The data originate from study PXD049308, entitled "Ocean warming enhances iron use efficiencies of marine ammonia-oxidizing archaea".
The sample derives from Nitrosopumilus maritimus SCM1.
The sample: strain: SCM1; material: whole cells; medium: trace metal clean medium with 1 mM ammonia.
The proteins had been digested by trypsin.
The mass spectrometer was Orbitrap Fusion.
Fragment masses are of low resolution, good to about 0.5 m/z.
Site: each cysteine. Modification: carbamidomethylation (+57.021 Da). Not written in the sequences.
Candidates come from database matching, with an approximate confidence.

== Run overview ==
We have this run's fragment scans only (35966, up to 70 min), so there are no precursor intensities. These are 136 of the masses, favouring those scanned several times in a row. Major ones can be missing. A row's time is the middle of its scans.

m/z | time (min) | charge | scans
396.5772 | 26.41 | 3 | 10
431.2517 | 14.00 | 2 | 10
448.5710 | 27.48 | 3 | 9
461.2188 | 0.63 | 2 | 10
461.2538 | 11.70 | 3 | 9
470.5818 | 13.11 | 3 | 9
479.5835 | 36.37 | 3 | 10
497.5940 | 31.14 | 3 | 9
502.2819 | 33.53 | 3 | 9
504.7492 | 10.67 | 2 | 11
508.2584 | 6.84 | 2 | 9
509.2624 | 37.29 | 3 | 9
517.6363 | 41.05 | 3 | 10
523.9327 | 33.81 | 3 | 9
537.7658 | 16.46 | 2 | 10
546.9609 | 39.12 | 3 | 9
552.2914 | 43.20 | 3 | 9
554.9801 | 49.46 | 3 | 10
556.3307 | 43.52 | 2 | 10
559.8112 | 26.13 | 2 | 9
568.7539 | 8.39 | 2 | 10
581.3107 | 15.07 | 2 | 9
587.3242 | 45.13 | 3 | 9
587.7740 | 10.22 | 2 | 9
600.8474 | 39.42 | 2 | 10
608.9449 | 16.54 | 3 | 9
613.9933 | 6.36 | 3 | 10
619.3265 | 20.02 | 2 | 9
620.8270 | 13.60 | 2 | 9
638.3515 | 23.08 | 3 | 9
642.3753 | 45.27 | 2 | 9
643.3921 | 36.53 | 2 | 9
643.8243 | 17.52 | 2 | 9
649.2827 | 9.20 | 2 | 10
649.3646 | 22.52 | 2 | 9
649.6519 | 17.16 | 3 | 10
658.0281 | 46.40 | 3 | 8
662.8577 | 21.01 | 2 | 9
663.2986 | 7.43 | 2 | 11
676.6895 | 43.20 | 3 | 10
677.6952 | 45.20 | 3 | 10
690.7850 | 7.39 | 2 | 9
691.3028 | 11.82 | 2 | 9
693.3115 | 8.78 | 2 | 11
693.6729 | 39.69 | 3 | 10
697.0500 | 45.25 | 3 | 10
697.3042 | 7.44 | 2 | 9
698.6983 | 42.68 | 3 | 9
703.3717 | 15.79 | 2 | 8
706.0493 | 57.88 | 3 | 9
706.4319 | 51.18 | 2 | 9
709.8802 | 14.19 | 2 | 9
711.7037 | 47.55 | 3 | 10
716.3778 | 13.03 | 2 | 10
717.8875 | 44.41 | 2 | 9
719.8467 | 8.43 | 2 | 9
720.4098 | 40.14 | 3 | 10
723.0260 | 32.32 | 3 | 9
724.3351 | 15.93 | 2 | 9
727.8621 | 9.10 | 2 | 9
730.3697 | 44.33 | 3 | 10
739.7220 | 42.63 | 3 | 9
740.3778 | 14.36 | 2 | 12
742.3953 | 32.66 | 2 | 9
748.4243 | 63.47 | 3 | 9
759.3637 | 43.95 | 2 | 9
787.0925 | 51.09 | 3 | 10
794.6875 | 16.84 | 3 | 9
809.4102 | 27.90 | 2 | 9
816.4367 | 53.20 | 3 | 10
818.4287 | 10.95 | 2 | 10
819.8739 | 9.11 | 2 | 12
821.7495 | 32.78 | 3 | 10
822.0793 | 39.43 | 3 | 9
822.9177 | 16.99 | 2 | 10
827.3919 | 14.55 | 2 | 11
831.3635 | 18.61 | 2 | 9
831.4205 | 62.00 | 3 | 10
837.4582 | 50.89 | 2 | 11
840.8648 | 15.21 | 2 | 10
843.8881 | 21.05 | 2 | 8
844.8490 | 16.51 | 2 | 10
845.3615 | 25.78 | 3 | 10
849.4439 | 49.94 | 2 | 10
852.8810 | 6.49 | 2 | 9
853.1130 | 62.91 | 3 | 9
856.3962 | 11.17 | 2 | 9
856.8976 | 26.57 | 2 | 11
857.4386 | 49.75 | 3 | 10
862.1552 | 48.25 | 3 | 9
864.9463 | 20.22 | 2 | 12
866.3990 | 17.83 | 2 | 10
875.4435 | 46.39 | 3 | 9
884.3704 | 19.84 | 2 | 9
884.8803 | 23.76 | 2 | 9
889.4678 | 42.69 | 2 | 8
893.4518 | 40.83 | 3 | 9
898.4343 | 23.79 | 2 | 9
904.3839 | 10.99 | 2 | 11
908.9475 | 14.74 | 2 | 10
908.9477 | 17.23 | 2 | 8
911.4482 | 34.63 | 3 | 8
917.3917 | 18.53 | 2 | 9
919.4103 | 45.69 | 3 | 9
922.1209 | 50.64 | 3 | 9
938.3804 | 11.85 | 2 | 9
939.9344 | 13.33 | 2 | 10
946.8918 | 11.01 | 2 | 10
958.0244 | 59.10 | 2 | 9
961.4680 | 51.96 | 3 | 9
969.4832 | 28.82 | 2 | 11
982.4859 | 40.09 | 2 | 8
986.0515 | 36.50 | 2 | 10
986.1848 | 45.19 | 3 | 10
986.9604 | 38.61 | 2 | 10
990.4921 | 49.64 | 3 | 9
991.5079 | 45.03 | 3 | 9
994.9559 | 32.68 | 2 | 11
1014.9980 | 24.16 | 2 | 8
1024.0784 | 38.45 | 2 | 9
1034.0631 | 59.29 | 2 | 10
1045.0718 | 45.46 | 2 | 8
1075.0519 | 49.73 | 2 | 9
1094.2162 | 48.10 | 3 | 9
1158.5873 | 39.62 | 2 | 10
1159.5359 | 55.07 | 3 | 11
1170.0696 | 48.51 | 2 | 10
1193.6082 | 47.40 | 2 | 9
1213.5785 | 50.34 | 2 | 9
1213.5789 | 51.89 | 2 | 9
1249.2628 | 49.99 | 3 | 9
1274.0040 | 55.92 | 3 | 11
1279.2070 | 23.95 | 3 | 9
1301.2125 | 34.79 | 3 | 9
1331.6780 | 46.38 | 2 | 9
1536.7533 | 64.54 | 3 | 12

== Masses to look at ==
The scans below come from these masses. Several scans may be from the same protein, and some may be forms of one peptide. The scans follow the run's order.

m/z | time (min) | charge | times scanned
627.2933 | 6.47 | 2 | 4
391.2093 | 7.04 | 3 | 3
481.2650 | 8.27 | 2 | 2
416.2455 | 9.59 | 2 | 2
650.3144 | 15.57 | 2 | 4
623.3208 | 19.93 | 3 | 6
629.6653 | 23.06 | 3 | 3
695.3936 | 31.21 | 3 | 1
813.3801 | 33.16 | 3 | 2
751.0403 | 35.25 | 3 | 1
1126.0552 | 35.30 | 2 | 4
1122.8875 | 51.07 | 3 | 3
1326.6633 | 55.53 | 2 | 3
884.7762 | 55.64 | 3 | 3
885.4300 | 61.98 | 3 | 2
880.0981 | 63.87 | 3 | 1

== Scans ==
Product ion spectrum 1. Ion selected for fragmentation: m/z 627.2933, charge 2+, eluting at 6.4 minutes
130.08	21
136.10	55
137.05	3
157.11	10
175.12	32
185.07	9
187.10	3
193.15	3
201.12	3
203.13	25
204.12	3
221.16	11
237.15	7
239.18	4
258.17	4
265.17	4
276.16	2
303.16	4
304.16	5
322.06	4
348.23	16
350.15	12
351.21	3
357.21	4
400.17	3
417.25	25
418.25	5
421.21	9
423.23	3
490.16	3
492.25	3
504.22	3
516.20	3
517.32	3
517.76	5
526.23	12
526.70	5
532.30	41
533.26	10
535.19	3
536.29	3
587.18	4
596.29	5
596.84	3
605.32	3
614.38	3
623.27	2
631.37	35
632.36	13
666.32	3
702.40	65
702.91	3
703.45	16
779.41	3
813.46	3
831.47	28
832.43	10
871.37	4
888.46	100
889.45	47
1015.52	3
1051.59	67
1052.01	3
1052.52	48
Match: TTYGEAVDNQR
Chance of being right: 99%
Competing matches: none
Annotation: Y immonium (136.10), y1-H2O (157.11), y1 or a2 (175.12), b2-H2O (185.07), b2 (203.13), y2 (303.16), b3-H2O (348.23), y3-NH3 (400.17), y3 (417.25), y3+i (418.25), b4 (423.23), y9(2+) (526.23), y4 (532.30), y4+i (533.26), b6-H2O (605.32), y5-NH3 (614.38), b6 (623.27), y5 (631.37), y5+i (632.36), y6 (702.40), y7-H2O (813.46), y7 (831.47), y7+i (832.43), y8-NH3 (871.37), y8 (888.46), y8+i (889.45), y9 (1051.59)

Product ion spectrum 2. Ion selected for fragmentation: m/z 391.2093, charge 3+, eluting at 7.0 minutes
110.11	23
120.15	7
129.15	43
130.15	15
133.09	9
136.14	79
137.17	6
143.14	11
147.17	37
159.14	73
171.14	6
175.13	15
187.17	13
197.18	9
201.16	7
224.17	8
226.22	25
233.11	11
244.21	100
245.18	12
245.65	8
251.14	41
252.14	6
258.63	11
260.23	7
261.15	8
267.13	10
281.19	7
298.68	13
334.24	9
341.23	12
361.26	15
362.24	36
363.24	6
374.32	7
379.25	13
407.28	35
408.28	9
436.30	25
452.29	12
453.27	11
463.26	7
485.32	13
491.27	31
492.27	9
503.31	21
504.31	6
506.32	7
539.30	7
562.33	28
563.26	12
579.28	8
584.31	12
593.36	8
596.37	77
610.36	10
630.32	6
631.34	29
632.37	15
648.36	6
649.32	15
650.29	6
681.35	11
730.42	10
Match: QIHEASVYPK
Chance of being right: 99%
Competing matches: none
Annotation: H immonium (110.11), y1-H2O (129.15), Y immonium (136.14), y1 (147.17), b2-H2O (224.17), y2-H2O (226.22), y2 (244.21), b5-H2O(2+) (281.19), b3-H2O (361.26), b3-NH3 (362.24), b3-NH3+i (363.24), b7-H2O(2+) (374.32), b3 (379.25), y3 (407.28), y3+i (408.28), b4-NH3 (491.27), b4-NH3+i (492.27), y4 (506.32), b5 (579.28), y5 (593.36), b6-H2O (648.36)

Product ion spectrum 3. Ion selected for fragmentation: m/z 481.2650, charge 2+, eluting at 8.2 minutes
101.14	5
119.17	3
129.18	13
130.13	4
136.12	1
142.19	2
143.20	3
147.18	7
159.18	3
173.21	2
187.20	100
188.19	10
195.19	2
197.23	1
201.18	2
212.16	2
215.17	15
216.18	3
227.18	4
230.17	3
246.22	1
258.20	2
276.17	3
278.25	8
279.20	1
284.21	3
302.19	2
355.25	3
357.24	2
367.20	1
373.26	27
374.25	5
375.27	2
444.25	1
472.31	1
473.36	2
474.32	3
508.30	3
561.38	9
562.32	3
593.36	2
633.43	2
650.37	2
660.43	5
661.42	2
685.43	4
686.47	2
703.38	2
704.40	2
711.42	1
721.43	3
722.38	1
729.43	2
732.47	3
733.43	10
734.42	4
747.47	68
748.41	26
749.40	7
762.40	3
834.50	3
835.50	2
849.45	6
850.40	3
Match: TISVSTPEK
Chance of being right: 99%
Competing matches: none
Annotation: y1-H2O (129.18), y1 (147.18), a2 (187.20), b2 (215.17), y2 (276.17), b3-H2O (284.21), b3 (302.19), y3-H2O (355.25), y3 (373.26), y4 (474.32), y5 (561.38), y5+i (562.32), y6 (660.43), y6+i (661.42), b7 (686.47), y7 (747.47), y7+i (748.41)

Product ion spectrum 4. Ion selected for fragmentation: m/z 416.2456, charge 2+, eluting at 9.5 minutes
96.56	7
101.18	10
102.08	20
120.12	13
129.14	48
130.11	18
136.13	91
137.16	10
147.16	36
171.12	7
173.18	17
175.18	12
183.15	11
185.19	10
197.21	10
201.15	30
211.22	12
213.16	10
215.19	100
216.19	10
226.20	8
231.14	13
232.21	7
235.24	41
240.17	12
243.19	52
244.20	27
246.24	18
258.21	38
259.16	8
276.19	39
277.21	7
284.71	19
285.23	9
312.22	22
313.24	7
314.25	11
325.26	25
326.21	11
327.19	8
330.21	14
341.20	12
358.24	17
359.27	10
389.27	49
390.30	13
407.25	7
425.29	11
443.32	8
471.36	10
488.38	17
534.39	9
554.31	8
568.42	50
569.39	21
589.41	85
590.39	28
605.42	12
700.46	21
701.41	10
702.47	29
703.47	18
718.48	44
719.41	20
Match: LETVIEK
Chance of being right: 99%
Competing matches: none
Annotation: y1-H2O (129.14), y1 (147.16), a2 (215.19), b2-NH3 (226.20), b2 (243.19), y2-H2O (258.21), y2 (276.19), y3 (389.27), y3+i (390.30), parent-H2O(2+) (407.25), b4-H2O (425.29), b4 (443.32), y4-NH3 (471.36), y4 (488.38), y5 (589.41), y5+i (590.39), y6-H2O (700.46), y6 (718.48), y6+i (719.41)

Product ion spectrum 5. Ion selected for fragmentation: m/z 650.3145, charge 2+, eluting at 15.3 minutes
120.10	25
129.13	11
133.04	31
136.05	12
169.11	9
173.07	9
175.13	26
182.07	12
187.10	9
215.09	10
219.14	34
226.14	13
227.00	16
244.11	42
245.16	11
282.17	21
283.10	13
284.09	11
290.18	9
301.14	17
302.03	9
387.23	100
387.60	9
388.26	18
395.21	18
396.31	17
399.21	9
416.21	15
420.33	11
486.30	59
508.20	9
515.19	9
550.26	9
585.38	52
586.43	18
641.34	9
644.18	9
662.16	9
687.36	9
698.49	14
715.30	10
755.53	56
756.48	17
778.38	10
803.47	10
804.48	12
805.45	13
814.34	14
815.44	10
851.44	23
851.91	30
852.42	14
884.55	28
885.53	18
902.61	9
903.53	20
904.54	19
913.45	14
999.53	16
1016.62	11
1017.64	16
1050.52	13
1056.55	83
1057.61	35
Match: DQGDEGLVVPDR
Chance of being right: 99%
Competing matches: none
Annotation: y1 (175.13), b2-H2O (226.14), b2-NH3 (227.00), b2 (244.11), y2 (290.18), b3 (301.14), y3 (387.23), b4-NH3 (399.21), b4 (416.21), y4 (486.30), y5 (585.38), y5+i (586.43), parent-H2O(2+) (641.34), a7 (687.36), y6 (698.49), b7 (715.30), y7 (755.53), y7+i (756.48), b8 (814.34), y8 (884.55), y8+i (885.53), b9 (913.45), y9 (999.53), y10 (1056.55), y10+i (1057.61)

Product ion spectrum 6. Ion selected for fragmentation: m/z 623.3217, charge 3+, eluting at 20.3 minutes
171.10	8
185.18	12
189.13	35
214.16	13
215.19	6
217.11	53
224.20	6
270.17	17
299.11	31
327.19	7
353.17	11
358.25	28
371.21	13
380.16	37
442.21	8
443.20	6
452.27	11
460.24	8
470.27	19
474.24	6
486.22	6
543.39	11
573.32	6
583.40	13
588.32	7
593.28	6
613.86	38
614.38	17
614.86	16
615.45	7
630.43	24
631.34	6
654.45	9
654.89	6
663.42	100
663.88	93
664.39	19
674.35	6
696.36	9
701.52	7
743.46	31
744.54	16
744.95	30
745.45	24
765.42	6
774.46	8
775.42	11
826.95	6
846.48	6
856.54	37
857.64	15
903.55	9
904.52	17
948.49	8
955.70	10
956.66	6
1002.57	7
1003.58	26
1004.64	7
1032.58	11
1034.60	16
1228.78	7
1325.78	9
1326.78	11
Match: SEYYPGDTVIISGKPNK
Chance of being right: 99%
Competing matches: none
Annotation: a2 (189.13), b2 (217.11), y10(3+) (353.17), y3 (358.25), b3 (380.16), y4 (486.22), y5 (543.39), y6 (630.43), y6+i (631.34), b12-H2O(2+) or y13-H2O(2+) (654.45), y13(2+) or b12(2+) (663.42), y7 (743.46), y7+i (744.54), y14(2+) (744.95), y8 (856.54), y8+i (857.64), y9 (955.70), y9+i (956.66), y12 (1228.78), y13 (1325.78)

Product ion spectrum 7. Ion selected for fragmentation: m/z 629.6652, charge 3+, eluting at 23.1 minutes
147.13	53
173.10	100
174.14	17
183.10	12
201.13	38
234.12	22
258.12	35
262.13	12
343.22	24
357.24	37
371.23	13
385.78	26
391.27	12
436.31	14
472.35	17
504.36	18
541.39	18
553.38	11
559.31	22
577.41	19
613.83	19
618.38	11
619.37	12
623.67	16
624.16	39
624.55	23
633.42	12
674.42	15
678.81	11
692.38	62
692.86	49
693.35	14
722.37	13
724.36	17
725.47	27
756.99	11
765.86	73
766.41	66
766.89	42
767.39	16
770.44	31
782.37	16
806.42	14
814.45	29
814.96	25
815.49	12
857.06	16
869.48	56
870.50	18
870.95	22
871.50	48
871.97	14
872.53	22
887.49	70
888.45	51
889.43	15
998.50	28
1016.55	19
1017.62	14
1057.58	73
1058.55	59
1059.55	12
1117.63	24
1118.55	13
Match: SIRPSPSGSFTHEFPIK
Chance of being right: 99%
Competing matches: none
Annotation: y1 (147.13), a2 (173.10), b2-H2O (183.10), b2 (201.13), y3 or b3 (357.24), y6(2+) (385.78), b4-H2O or y7(2+) (436.31), y4 (504.36), b5 (541.39), y9(2+) (553.38), b11(2+) (559.31), parent-H2O(3+) (623.67), y5 (633.42), b13(2+) (692.38), b7 (725.47), b14-H2O(2+) or y14-H2O(2+) (756.99), y14(2+) or b14(2+) (765.86), y6 (770.44), b8 (782.37), b15(2+) (814.45), b9 (869.48), b9+i (870.50), b16(2+) (870.95), y7 (871.50), b10-H2O (998.50), b10 (1016.55), b10+i (1017.62), b11 (1117.63), b11+i (1118.55)

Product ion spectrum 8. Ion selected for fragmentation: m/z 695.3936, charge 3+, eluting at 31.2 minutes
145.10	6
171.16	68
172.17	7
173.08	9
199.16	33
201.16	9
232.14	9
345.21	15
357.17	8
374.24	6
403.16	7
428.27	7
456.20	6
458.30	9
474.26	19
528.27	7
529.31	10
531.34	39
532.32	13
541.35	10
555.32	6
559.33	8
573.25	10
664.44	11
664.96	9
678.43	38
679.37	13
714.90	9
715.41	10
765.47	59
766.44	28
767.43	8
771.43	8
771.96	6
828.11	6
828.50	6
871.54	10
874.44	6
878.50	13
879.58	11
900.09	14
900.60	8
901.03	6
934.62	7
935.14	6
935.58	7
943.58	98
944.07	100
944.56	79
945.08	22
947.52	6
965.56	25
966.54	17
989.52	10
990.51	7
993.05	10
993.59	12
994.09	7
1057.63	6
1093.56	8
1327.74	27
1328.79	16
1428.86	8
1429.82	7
Match: VVSGSLLTPIKDEASNVNLK
Chance of being right: 99%
Competing matches: none
Annotation: a2 (171.16), b2 (199.16), y3-NH3 (357.17), y3 (374.24), y4-NH3 (456.20), y10(2+) (559.33), y12(2+) (664.44), y13(2+) (714.90), y14(2+) (771.43), y15(2+) (828.11), y16(2+) (871.54), y8 (874.44), y17(2+) (900.09), y18-H2O(2+) (934.62), y18(2+) (943.58), y9 (989.52), y9+i (990.51), y19(2+) (993.05), y12 (1327.74), y12+i (1328.79), y13 (1428.86), y13+i (1429.82)

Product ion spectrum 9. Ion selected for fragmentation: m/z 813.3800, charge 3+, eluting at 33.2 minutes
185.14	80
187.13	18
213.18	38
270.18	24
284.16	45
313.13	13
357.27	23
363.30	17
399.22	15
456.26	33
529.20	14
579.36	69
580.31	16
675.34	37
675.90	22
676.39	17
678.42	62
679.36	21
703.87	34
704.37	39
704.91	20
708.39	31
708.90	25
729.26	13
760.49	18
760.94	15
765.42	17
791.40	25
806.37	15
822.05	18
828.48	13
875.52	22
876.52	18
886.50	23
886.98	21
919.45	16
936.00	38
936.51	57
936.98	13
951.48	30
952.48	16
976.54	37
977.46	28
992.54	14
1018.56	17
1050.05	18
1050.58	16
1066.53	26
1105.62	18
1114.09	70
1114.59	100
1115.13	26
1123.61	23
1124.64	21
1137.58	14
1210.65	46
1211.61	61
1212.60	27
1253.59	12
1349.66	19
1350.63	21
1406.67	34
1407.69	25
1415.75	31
Match: VSSESGVCIIGPDADCLVSESTR
Chance of being right: 99%
Competing matches: none
Annotation: b2 (187.13), y3 (363.30), b6-H2O (529.20), y5 (579.36), y5+i (580.31), y12(2+) (675.34), y6 (678.42), y6+i (679.36), y13(2+) (703.87), y14(2+) (760.49), y7 (791.40), b8 (806.37), b9 (919.45), y8 (951.48), y8+i (952.48), y19(2+) (1018.56), y9 (1066.53), b22-H2O(2+) (1123.61), y10 (1137.58), y12 (1349.66), y13 (1406.67), y13+i (1407.69)

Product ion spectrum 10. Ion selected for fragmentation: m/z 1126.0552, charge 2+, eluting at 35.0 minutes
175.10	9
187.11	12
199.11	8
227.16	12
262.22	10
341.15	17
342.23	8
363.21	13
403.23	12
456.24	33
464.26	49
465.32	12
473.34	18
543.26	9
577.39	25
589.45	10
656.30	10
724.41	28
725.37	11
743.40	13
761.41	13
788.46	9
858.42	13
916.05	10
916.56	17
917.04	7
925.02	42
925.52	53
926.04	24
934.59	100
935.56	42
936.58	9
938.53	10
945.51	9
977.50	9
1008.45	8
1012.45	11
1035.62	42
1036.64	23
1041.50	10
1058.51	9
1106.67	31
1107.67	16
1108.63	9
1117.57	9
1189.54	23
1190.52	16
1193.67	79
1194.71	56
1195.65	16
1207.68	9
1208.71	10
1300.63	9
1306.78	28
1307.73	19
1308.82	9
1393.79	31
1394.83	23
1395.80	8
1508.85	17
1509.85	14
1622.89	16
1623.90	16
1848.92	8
Match: VSTDPENDSLSATPLFITTDK
Chance of being right: 99%
Competing matches: none
Annotation: b2 (187.11), y2 (262.22), y3 (363.21), b4 (403.23), y4 (464.26), y4+i (465.32), y5 (577.39), y6 (724.41), b7 (743.40), b8 (858.42), y17-H2O(2+) (916.05), y8-H2O (916.56), y17(2+) (925.02), y8 (934.59), y8+i (935.56), b9 (945.51), y9 (1035.62), y9+i (1036.64), b10-NH3 (1041.50), b10 (1058.51), y10 (1106.67), y10+i (1107.67), y11 (1193.67), y11+i (1194.71), b13-NH3 (1300.63), y12 (1306.78), y12+i (1307.73), y13 (1393.79), y13+i (1394.83), y14 (1508.85), y14+i (1509.85), y15 (1622.89), y15+i (1623.90), y17 (1848.92)

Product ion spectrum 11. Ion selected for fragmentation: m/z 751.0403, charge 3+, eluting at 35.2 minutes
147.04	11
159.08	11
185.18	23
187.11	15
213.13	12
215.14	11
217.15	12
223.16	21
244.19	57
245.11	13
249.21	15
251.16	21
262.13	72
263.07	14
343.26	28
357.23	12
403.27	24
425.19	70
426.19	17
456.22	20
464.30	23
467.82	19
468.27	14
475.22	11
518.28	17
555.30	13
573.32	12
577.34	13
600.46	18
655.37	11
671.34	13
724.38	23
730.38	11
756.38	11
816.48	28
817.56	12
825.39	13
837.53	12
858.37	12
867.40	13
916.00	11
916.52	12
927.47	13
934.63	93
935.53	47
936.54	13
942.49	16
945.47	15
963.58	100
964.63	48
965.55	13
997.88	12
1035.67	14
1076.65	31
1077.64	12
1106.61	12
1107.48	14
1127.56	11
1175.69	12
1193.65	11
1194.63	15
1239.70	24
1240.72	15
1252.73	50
The same neutral mass as scan 10, at another charge and at about the same time. Recurring here: scan 10's y2, y4, y5, y6, y8, y9, y10 and y11.
Match: VSTDPENDSLSATPLFITTDK
Chance of being right: 99%
Competing matches: none
Annotation: y1 (147.04), a2 (159.08), b2 (187.11), y2-H2O (244.19), y2 (262.13), b4 (403.27), y4 (464.30), y8(2+) (467.82), b11(2+) (573.32), y5 (577.34), y6 (724.38), y7 (837.53), b8 (858.37), b9-H2O (927.47), y8 (934.63), y8+i (935.53), b9 (945.47), y9 (1035.67), y20(2+) (1076.65), y10 (1106.61), b11-H2O (1127.56), y11 (1193.65)

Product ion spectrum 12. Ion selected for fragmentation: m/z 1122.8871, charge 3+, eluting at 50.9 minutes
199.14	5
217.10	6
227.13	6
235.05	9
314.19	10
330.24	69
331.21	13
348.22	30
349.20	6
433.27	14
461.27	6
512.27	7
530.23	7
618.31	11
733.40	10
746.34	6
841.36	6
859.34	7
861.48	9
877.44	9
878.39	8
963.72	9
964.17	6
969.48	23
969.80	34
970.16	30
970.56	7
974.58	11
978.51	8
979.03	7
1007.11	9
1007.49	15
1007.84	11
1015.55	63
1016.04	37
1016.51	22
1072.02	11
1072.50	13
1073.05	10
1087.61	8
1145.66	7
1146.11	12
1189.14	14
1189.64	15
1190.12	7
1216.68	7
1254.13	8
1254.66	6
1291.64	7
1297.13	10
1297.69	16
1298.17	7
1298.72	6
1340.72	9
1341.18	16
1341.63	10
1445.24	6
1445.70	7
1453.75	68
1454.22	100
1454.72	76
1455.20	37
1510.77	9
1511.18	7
Match: FSILPESSESFLPDSDWNVEILKDEQVSR
Chance of being right: 99%
Competing matches: none
Annotation: b2-H2O (217.10), b2 (235.05), b3-H2O (330.24), b3 (348.22), a4 (433.27), b4 (461.27), y5 (618.31), y6 (733.40), a7 (746.34), y7 or b8 (861.48), b17(2+) (969.48), y8 (974.58), y26(3+) (1007.49), y17(2+) (1015.55), y18(2+) (1072.50), y9 (1087.61), y19(2+) (1145.66), y20(2+) (1189.14), y10 (1216.68), y22(2+) (1297.13), y23(2+) (1340.72), y25(2+) (1453.75)

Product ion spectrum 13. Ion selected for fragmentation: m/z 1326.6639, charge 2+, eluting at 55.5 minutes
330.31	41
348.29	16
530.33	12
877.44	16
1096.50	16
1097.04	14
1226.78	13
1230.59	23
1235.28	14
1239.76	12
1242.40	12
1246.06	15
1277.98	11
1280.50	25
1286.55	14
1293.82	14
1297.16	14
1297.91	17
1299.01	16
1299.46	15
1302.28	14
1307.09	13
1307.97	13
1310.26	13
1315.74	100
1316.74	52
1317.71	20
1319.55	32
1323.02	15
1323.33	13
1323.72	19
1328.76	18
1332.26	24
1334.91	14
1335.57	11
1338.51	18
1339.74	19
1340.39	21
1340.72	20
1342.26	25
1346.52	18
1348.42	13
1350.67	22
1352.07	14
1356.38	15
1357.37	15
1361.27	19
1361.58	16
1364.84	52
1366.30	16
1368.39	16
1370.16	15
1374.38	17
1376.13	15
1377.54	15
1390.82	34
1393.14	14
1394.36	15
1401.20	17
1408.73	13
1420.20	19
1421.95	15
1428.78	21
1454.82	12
Match: FSILPESSESFLPDSDWNVEILK
Chance of being right: 60%
Competing matches: another sequence or form, probability 40%
Annotation: b3-H2O (330.31), b3 (348.29), a5 (530.33), y19(2+) (1096.50), y11 (1315.74), y11+i (1316.74), b12-H2O (1319.55), y12 (1428.78)

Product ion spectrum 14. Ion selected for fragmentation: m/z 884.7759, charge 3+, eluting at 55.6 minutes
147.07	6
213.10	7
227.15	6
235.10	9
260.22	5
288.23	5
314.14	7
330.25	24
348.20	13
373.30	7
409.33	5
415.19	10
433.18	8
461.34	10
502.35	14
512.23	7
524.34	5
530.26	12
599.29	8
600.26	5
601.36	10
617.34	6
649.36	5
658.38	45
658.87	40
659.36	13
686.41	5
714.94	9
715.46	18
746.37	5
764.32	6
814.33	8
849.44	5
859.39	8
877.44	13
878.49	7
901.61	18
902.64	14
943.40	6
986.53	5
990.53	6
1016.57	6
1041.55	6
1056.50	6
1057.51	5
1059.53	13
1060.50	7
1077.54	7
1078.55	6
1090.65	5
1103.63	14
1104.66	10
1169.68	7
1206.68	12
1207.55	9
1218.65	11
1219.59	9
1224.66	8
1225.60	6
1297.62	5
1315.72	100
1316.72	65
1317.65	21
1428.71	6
Compared with scan 12, the neutral mass is about 714.33 Da lighter. The peaks in common include scan 12's b2, b3 and b4. Shifted by that mass, divided by the ion's charge: that scan's y8 to 260.22 (y2 here), y9 to 373.30 (y3 here), y10 to 502.35 (y4 here), y17(2+) to 658.38 (y11(2+) here), y18(2+) to 714.94 (y12(2+) here).
Match: FSILPESSESFLPDSDWNVEILK
Chance of being right: 99%
Competing matches: none
Annotation: y1 (147.07), b2 (235.10), y2 (260.22), b3-H2O (330.25), b3 (348.20), y3 (373.30), b4 (461.34), y4 (502.35), y5 (601.36), y11-H2O(2+) (649.36), y11(2+) (658.38), y12(2+) (714.94), y6 (715.46), y7 (901.61), b9 (990.53), y8 (1016.57), b10-H2O (1059.53), b10-H2O+i (1060.50), b10 (1077.54), b10+i (1078.55), y9 (1103.63), y9+i (1104.66), b11-H2O (1206.68), b11-H2O+i (1207.55), y10 (1218.65), y10+i (1219.59), b11 (1224.66), b11+i (1225.60), y11 (1315.72), y11+i (1316.72), y12 (1428.71)

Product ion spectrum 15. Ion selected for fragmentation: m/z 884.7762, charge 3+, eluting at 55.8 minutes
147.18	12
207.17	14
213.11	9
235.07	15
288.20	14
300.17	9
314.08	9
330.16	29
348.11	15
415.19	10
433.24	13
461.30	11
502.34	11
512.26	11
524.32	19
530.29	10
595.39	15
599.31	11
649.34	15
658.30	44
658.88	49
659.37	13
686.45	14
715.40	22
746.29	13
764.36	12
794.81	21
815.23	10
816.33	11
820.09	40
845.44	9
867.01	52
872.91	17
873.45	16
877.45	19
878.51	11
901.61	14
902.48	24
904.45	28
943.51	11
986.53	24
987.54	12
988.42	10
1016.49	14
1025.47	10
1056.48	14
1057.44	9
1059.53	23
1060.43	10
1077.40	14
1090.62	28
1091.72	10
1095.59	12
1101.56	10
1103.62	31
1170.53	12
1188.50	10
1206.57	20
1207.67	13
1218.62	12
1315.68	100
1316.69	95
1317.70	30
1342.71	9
The same precursor as scan 14 and at about the same time. Shared peaks include that scan's y4, y6, y7, y8, y9, y10, y11 and y11(2+).
Match: FSILPESSESFLPDSDWNVEILK
Chance of being right: 99%
Competing matches: none
Annotation: y1 (147.18), a2 (207.17), b2 (235.07), b3-H2O (330.16), b3 (348.11), b4 (461.30), y4 (502.34), y11(2+) (658.30), y6 (715.40), y7 (901.61), y8 (1016.49), b10-H2O (1059.53), b10-H2O+i (1060.43), b10 (1077.40), y9 (1103.62), b11-H2O (1206.57), b11-H2O+i (1207.67), y10 (1218.62), y11 (1315.68), y11+i (1316.69)

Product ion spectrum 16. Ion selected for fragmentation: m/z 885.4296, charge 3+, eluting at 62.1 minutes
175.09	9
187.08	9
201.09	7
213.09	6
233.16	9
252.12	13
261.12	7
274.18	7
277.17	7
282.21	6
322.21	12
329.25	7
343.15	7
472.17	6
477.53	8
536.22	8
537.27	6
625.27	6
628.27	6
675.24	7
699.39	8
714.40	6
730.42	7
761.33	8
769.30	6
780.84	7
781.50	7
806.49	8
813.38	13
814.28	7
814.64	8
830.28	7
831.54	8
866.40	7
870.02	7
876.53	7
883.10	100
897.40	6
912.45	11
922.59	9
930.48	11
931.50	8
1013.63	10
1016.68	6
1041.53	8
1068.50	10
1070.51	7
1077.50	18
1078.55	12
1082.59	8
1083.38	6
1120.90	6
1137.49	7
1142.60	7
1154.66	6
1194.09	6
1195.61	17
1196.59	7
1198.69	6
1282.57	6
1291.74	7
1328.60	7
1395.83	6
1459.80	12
Match: QGGEFSSLFELPATIFSEGM[+15.9949]YTVK
Chance of being right: 90%
Competing matches: none
Annotation: b9(2+) (477.53), b7-H2O (675.24), y6 (714.40), y13(2+) (730.42), b8 (806.49), y8-H2O (912.45), y8 (930.48), y8+i (931.50), y19(2+) (1068.50), y9 (1077.50), y9+i (1078.55), b10 (1082.59), b21(2+) (1154.66), b11 (1195.61), b11+i (1196.59), y11 (1291.74), y13 (1459.80)

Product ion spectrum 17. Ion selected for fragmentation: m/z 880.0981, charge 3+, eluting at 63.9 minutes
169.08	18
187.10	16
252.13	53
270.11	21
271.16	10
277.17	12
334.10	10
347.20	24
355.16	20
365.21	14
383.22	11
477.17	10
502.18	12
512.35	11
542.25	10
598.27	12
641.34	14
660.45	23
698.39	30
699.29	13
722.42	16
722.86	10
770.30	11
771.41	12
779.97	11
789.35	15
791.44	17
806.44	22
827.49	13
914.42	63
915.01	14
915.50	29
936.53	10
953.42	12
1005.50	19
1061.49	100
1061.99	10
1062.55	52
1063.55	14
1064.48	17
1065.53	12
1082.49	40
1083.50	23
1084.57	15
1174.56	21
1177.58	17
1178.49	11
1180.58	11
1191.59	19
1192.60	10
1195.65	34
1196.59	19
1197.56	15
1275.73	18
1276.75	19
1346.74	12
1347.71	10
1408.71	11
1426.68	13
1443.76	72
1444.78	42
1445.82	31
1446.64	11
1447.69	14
Compared with scan 16, this peptide measures about 15.99 Da lighter. Shared peaks include scan 16's b8, b10 and b11. Shifted by that mass: that scan's y6 to 698.39, y8 to 914.42, y9 to 1061.49, y11 to 1275.73, y13 to 1443.76.
Match: QGGEFSSLFELPATIFSEGMYTVK
Chance of being right: 99%
Competing matches: none
Annotation: b2-NH3 (169.08), y3 (347.20), b4-NH3 (355.16), b5-NH3 (502.18), y5 (641.34), y6 (698.39), y6+i (699.29), y13(2+) (722.42), b8-NH3 or b15(2+) (789.35), b8 (806.44), y7 (827.49), y8 (914.42), b9-NH3 (936.53), b9 (953.42), y9 (1061.49), b10-H2O (1064.48), b10-H2O+i (1065.53), b10 (1082.49), b10+i (1083.50), y10 (1174.56), b11-H2O (1177.58), b11-H2O+i (1178.49), b11 (1195.65), b11+i (1196.59), y11 (1275.73), y12 (1346.74), y12+i (1347.71), y13-NH3 (1426.68), y13 (1443.76), y13+i (1444.78), b14-NH3 (1447.69)

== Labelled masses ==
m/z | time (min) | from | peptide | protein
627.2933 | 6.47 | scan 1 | TTYGEAVDNQR | LTD domain-containing protein (A9A383)
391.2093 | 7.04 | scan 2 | QIHEASVYPK | LTD domain-containing protein (A9A383)
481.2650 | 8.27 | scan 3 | TISVSTPEK | LTD domain-containing protein (A9A383)
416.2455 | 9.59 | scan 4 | LETVIEK | LTD domain-containing protein (A9A383)
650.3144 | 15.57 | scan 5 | DQGDEGLVVPDR | LTD domain-containing protein (A9A383)
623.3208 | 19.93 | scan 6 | SEYYPGDTVIISGKPNK | LTD domain-containing protein (A9A383)
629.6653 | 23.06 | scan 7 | SIRPSPSGSFTHEFPIK | LTD domain-containing protein (A9A383)
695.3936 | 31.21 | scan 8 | VVSGSLLTPIKDEASNVNLK | LTD domain-containing protein (A9A383)
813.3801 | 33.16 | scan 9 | VSSESGVCIIGPDADCLVSESTR | LTD domain-containing protein (A9A383)
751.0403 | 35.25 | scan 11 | VSTDPENDSLSATPLFITTDK | LTD domain-containing protein (A9A383)
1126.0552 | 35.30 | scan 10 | VSTDPENDSLSATPLFITTDK | LTD domain-containing protein (A9A383)
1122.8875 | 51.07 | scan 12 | FSILPESSESFLPDSDWNVEILKDEQVSR | LTD domain-containing protein (A9A383)
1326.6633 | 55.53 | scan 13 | FSILPESSESFLPDSDWNVEILK (uncertain) | LTD domain-containing protein (A9A383), if the peptide is right
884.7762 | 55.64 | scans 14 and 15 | FSILPESSESFLPDSDWNVEILK | LTD domain-containing protein (A9A383)
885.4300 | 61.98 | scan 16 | QGGEFSSLFELPATIFSEGM[+15.9949]YTVK | LTD domain-containing protein (A9A383)
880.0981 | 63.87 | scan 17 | QGGEFSSLFELPATIFSEGMYTVK | LTD domain-containing protein (A9A383)

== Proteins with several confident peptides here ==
- Scans 1, 2, 3, 4, 5, 6, 7, 8, 9, 10, 11, 12, 14, 15, 16 and 17: 13 peptides of LTD domain-containing protein (Nmar_0616, A9A383). These scans cover residues 659-669, 718-738, 757-768, 782-815, 850-866, 901-917, 952-958, 966-974, 985-1027 and 1057-1085 of its 1096 residues. Scan 13 may belong here too.